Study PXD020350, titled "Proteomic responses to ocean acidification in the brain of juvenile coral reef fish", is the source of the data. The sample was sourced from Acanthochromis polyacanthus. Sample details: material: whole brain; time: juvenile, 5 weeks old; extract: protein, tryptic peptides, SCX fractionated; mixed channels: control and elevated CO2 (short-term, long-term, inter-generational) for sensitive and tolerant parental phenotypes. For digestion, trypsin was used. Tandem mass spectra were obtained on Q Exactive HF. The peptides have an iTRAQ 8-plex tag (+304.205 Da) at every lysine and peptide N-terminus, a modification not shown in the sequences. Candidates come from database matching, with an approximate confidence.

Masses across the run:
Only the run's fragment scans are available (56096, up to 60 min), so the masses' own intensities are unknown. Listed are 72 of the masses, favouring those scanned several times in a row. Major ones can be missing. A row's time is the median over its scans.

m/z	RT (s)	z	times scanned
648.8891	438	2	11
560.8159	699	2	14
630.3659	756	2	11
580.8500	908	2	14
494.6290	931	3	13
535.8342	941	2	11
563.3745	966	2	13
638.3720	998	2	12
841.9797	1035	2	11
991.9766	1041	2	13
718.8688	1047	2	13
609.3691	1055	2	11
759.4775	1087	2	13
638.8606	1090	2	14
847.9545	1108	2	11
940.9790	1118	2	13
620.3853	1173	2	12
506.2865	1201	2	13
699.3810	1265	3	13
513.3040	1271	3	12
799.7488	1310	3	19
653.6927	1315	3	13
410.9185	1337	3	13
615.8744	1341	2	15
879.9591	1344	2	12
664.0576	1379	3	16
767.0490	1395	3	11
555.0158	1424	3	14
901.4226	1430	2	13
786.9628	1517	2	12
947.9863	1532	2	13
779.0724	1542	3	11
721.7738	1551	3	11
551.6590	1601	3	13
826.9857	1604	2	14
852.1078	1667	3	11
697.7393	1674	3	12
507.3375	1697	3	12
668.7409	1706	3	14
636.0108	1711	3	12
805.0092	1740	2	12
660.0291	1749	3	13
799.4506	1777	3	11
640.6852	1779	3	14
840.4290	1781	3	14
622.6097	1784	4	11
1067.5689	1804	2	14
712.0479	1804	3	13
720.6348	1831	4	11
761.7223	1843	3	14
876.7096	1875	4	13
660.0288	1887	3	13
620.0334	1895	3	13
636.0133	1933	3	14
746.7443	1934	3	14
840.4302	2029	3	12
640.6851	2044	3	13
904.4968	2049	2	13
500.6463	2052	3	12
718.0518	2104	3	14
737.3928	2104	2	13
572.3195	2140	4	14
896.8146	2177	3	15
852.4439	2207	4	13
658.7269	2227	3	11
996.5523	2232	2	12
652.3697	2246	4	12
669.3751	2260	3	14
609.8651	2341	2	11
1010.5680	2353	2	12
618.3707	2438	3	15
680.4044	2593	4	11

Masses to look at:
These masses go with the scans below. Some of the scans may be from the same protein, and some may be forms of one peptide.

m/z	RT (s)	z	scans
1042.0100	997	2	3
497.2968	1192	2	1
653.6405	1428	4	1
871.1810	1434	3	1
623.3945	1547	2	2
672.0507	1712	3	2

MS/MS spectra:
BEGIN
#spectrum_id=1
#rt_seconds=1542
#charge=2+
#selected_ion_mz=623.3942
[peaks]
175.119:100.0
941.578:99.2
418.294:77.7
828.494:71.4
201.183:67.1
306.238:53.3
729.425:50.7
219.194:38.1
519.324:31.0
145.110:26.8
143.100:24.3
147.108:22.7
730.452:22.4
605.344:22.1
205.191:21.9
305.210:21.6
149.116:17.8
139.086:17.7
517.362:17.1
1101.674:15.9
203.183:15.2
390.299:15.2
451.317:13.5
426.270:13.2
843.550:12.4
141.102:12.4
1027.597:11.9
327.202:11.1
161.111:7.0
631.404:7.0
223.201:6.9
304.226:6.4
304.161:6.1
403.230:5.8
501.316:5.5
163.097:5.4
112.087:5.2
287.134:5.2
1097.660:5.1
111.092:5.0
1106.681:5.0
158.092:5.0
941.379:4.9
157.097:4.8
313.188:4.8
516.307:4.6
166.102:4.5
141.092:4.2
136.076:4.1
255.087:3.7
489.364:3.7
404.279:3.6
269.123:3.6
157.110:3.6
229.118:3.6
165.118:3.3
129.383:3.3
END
Proposed sequence: LVGGVLVER, probability 99%
From: Prefoldin subunit 2 (A0A3Q1I0W0)
What each peak is: y1 (175.119), y2 (304.161), y3 (403.230), y4 (516.307), y7 (729.425), y8 (828.494), b1 (418.294), b2 (517.362), b4 (631.404), b6 (843.550), y1-NH3 (158.092), y2-NH3 (287.134), a1 (390.299), a2 (489.364), internal VGGV (313.188), internal GGVL (327.202), imm R-NH3 (112.087), tag ion (305.210)

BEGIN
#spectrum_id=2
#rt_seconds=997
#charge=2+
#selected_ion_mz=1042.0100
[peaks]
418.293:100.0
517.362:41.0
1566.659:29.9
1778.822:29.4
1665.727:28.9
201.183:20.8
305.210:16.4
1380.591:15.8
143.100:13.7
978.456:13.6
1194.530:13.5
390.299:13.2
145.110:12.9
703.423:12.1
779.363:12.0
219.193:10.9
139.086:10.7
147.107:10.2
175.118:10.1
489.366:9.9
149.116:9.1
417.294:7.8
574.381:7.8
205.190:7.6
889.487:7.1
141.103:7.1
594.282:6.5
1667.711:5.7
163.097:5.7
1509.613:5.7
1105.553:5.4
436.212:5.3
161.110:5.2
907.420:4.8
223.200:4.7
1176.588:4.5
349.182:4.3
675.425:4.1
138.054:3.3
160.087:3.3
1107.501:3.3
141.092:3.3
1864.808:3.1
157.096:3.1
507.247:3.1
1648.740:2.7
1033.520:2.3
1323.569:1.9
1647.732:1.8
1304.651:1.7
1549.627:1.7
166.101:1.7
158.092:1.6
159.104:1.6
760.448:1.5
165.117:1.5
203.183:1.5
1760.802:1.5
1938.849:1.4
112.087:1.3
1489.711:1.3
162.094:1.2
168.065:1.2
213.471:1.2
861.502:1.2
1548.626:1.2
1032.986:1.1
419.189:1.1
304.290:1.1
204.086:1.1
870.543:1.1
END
Proposed sequence: LVGEGESEAQGQSASSSR, probability 99%
From: Prefoldin subunit 2 (A0A3Q1I0W0)
What each peak is: y1 (175.118), y3 (349.182), y4 (436.212), y5 (507.247), y6 (594.282), y8 (779.363), y9 (907.420), y10 (978.456), y11 (1107.501), y12 (1194.530), y13 (1323.569), y14 (1380.591), y15 (1509.613), y16 (1566.659), y17 (1665.727), b1 (418.293), b2 (517.362), b3 (574.381), b4 (703.423), b5 (760.448), b6 (889.487), b8 (1105.553), b9 (1176.588), b10 (1304.651), b12 (1489.711), y1-NH3 (158.092), y4-NH3 (419.189), y16-H2O (1548.626), y16-NH3 (1549.627), y17-H2O (1647.732), a1 (390.299), a2 (489.366), parent-H2O++ (1032.986), internal VG (157.096), imm R-NH3 (112.087), tag ion (305.210), y17-H2O iso1 (1648.740)

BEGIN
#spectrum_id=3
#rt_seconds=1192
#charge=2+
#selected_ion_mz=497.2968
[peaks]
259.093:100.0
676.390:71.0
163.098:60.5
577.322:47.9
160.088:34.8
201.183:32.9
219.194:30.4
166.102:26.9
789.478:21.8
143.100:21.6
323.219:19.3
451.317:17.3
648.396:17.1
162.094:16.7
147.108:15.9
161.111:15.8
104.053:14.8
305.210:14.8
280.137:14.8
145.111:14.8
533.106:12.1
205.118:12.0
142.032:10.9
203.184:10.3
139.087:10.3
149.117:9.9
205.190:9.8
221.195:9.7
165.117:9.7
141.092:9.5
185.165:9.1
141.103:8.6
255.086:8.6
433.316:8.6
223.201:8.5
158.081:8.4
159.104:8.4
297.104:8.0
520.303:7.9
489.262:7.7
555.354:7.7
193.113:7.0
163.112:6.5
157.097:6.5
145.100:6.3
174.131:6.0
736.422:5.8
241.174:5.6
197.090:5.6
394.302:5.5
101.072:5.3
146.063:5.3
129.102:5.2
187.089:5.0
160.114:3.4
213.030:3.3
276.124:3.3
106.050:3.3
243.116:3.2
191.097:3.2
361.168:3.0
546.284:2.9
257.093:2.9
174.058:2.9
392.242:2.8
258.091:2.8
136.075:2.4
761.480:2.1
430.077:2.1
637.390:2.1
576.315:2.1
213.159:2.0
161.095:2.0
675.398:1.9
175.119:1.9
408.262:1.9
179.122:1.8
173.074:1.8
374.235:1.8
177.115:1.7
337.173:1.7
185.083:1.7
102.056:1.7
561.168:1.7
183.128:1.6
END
Proposed sequence: SGAGVLVS, probability 99%
From: Prefoldin subunit 2 (A0A3Q1I0W0)
What each peak is: y1 (106.050), y2 (205.118), b1 (392.242), b3 (520.303), b4 (577.322), b5 (676.390), b6 (789.478), a5 (648.396), a6 (761.480), tag ion (305.210)

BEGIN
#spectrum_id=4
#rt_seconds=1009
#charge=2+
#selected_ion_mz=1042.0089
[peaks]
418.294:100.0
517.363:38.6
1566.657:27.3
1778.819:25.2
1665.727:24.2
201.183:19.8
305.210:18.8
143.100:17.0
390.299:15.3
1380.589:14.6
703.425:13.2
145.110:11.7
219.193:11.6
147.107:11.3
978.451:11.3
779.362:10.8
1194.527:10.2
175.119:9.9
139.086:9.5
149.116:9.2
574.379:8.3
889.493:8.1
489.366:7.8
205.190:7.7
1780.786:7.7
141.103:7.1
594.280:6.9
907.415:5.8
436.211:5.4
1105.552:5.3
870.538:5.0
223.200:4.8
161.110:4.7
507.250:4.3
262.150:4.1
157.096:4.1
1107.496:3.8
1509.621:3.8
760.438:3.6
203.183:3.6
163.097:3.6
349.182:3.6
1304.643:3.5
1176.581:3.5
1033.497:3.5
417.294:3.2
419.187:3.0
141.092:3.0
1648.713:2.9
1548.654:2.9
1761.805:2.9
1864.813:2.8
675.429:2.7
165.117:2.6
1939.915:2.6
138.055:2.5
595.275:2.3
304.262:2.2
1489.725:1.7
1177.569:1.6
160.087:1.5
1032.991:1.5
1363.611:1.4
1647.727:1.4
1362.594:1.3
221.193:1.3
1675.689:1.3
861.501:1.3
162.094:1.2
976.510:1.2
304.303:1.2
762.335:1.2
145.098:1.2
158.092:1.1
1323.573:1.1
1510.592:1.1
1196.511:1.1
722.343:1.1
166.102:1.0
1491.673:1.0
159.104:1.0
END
Same precursor as scan 2 and at about the same time. The peaks in common include scan 2's y10, y11, y12, y13, y14, y15, y16 and y17.
Proposed sequence: LVGEGESEAQGQSASSSR, probability 99%
From: Prefoldin subunit 2 (A0A3Q1I0W0)
What each peak is: y1 (175.119), y2 (262.150), y3 (349.182), y4 (436.211), y5 (507.250), y6 (594.280), y7 (722.343), y8 (779.362), y9 (907.415), y10 (978.451), y11 (1107.496), y12 (1194.527), y13 (1323.573), y14 (1380.589), y15 (1509.621), y16 (1566.657), y17 (1665.727), b1 (418.294), b2 (517.363), b3 (574.379), b4 (703.425), b5 (760.438), b6 (889.493), b7 (976.510), b8 (1105.552), b9 (1176.581), b10 (1304.643), b12 (1489.725), y1-NH3 (158.092), y4-NH3 (419.187), y8-NH3 (762.335), y14-H2O (1362.594), y16-H2O (1548.654), y17-H2O (1647.727), y17-NH3 (1648.713), a1 (390.299), a2 (489.366), a4 (675.429), parent-H2O++ (1032.991), parent-NH3++ (1033.497), internal VG (157.096), tag ion (305.210)

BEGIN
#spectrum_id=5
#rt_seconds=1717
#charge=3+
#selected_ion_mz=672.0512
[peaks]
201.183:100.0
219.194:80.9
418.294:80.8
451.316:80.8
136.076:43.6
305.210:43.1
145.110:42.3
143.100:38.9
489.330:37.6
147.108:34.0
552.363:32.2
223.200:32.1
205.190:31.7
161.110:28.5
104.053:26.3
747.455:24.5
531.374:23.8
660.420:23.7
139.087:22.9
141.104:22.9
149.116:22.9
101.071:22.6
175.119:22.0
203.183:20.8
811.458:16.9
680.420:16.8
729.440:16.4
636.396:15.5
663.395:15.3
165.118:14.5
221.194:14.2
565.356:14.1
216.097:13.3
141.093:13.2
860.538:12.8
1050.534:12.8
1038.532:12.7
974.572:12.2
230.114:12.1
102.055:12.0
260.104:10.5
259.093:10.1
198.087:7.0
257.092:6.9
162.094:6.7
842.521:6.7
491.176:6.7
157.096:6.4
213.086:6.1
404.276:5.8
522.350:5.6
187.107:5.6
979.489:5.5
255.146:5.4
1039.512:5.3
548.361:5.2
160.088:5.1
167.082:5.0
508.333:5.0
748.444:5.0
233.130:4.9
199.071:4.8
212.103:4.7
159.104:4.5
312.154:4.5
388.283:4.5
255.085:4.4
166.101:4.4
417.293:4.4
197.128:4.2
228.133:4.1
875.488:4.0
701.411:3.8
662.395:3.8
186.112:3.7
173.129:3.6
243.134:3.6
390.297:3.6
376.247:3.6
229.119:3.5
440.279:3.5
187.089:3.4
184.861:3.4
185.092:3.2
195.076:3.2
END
Proposed sequence: IIESINTQMQTK, probability 99%
From: Prefoldin subunit 2 (A0A3Q1I0W0)
What each peak is: y1 (451.316), y2 (552.363), y3 (680.420), y4 (811.458), b1 (418.294), b2 (531.374), b3 (660.420), b4 (747.455), b5 (860.538), b6 (974.572), y3-NH3 (663.395), b4-H2O (729.440), b5-H2O (842.521), a1 (390.297), imm Q (101.071), imm E (102.055), imm M (104.053), tag ion (305.210)

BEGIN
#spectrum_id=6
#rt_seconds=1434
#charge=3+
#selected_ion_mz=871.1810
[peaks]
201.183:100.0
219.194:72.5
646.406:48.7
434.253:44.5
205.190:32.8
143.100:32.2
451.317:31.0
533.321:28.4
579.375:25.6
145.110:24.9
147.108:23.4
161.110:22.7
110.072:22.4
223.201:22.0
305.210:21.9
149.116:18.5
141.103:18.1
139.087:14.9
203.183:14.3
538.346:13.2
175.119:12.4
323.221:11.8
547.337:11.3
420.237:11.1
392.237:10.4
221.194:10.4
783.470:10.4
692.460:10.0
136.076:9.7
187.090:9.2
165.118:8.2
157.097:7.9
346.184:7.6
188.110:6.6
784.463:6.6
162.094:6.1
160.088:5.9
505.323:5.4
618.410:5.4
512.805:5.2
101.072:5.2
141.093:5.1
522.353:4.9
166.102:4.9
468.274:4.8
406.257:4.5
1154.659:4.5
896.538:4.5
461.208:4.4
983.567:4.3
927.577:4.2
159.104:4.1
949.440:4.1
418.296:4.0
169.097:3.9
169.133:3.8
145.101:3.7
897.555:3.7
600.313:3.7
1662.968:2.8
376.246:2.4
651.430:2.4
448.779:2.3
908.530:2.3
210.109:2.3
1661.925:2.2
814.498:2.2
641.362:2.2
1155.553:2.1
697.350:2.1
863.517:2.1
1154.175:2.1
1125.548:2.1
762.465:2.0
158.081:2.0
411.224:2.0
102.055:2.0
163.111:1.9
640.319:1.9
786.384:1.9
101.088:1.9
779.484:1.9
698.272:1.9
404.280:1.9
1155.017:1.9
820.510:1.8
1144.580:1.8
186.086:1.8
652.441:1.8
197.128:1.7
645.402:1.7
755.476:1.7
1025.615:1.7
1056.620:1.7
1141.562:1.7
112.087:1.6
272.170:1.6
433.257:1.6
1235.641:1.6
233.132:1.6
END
Proposed sequence: EVLPALETNKEQISK, probability 99%
From: Prefoldin subunit 2 (A0A3Q1I0W0)
What each peak is: y1 (451.317), y2 (538.346), y3 (651.430), y4 (779.484), y5 (908.530), y12++ (983.567), b1 (434.253), b2 (533.321), b3 (646.406), b5 (814.498), b6 (927.577), b7 (1056.620), y4-NH3 (762.465), a1 (406.257), a2 (505.323), a3 (618.410), internal PALE (411.224), imm Q (101.072), imm E (102.055), tag ion (305.210)

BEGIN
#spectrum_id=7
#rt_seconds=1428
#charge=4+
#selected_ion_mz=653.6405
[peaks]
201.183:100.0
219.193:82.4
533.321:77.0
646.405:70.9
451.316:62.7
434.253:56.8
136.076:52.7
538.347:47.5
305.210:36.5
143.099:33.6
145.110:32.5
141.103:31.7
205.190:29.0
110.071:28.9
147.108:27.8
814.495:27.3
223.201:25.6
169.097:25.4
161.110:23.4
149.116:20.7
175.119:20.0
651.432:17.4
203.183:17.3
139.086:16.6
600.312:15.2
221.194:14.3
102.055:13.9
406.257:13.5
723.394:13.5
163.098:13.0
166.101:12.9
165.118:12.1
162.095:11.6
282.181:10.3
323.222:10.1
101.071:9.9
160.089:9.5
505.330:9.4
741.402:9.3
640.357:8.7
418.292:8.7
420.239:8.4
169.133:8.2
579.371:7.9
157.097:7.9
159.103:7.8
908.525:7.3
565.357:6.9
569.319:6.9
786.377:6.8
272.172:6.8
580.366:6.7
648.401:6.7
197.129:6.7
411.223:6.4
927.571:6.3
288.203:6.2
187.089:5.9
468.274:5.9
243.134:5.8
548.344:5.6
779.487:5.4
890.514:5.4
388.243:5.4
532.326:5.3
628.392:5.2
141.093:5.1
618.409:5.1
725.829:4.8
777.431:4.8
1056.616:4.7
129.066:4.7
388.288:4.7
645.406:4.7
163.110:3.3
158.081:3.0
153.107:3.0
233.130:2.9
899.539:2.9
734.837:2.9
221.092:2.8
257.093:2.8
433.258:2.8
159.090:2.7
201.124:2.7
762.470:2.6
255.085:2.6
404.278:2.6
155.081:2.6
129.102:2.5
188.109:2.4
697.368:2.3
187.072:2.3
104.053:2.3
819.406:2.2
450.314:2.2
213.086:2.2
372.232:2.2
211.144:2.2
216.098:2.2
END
The same neutral mass as scan 6, at another charge and at about the same time. Shared peaks include scan 6's b5, b6, b7, y1, y2, y3, y4 and y5.
Proposed sequence: EVLPALETNKEQISK, probability 99%
From: Prefoldin subunit 2 (A0A3Q1I0W0)
What each peak is: y1 (451.316), y2 (538.347), y3 (651.432), y4 (779.487), y5 (908.525), b1 (434.253), b2 (533.321), b3 (646.405), b5 (814.495), b6 (927.571), b7 (1056.616), y4-NH3 (762.470), y5-H2O (890.514), b3-H2O (628.392), a1 (406.257), a2 (505.330), a3 (618.409), internal LPA (282.181), internal PALE (411.223), internal ETNK (777.431), imm Q (101.071), imm E (102.055), tag ion (305.210)

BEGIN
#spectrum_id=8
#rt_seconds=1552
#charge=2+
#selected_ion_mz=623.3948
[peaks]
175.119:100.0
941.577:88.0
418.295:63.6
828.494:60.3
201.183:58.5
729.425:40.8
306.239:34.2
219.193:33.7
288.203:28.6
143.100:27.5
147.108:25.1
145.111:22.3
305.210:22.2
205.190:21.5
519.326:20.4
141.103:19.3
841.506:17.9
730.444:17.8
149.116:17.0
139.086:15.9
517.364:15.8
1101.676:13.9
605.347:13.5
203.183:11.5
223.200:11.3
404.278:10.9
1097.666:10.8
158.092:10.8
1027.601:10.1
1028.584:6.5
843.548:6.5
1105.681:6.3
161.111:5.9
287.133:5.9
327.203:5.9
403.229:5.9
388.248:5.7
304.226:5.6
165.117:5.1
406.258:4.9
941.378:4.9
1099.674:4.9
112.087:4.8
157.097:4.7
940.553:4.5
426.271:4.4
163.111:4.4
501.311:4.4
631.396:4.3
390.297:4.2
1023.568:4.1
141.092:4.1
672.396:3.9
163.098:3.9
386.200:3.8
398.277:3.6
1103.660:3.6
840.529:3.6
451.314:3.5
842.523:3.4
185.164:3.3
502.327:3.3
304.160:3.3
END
Same precursor as scan 1 and at about the same time. Recurring here: scan 1's b2, b4, b6, y1, y2, y3, y7 and y8.
Proposed sequence: LVGGVLVER, probability 99%
From: Prefoldin subunit 2 (A0A3Q1I0W0)
What each peak is: y1 (175.119), y2 (304.160), y3 (403.229), y6 (672.396), y7 (729.425), y8 (828.494), b1 (418.295), b2 (517.364), b4 (631.396), b6 (843.548), y1-NH3 (158.092), y2-NH3 (287.133), y3-NH3 (386.200), a1 (390.297), internal GGVL (327.203), imm R-NH3 (112.087), tag ion (305.210)

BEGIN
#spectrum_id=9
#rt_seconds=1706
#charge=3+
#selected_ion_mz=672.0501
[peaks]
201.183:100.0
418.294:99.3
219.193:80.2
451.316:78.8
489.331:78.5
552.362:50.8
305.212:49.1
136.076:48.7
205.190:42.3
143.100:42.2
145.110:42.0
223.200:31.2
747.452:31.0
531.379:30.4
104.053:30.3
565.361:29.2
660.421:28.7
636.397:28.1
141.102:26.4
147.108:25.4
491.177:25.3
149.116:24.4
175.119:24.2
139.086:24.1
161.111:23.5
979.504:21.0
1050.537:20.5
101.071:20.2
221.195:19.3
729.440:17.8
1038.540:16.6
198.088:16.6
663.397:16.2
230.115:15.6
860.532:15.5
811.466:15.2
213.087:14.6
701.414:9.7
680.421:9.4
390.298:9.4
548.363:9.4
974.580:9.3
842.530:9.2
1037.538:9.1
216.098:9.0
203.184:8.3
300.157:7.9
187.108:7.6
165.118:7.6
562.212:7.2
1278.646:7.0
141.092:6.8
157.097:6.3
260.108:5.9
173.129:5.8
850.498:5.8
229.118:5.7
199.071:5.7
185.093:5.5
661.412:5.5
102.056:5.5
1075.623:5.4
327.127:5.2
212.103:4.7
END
Same precursor as scan 5 and at about the same time. Recurring here: that scan's b3, b4, b5, b6, y1, y2, y3 and y4.
Proposed sequence: IIESINTQMQTK, probability 99%
From: Prefoldin subunit 2 (A0A3Q1I0W0)
What each peak is: y1 (451.316), y2 (552.362), y3 (680.421), y4 (811.466), b1 (418.294), b2 (531.379), b3 (660.421), b4 (747.452), b5 (860.532), b6 (974.580), b7 (1075.623), y3-NH3 (663.397), b4-H2O (729.440), b5-H2O (842.530), a1 (390.298), imm Q (101.071), imm E (102.056), imm M (104.053), tag ion (305.212)
Probably co-isolated: LAPDYDALDVANK, 3+, precursor 671.71. Ions: b2 (489.331), y2 (565.361), y3 (636.397), b4 (701.414), b6 (979.504), b7 (1050.537), b9 (1278.646)

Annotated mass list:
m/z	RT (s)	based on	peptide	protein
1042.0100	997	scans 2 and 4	LVGEGESEAQGQSASSSR	Prefoldin subunit 2 (A0A3Q1I0W0)
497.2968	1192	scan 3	SGAGVLVS	Prefoldin subunit 2 (A0A3Q1I0W0)
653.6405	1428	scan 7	EVLPALETNKEQISK	Prefoldin subunit 2 (A0A3Q1I0W0)
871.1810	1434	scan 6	EVLPALETNKEQISK	Prefoldin subunit 2 (A0A3Q1I0W0)
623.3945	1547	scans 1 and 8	LVGGVLVER	Prefoldin subunit 2 (A0A3Q1I0W0)
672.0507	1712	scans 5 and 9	IIESINTQMQTK	Prefoldin subunit 2 (A0A3Q1I0W0)

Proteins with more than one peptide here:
- Scans 1, 2, 3, 4, 5, 6, 7, 8 and 9: 5 peptides of Prefoldin subunit 2 (A0A3Q1I0W0). These scans cover residues 93-101, 105-131, 146-163 and 172-179 of its 179 residues.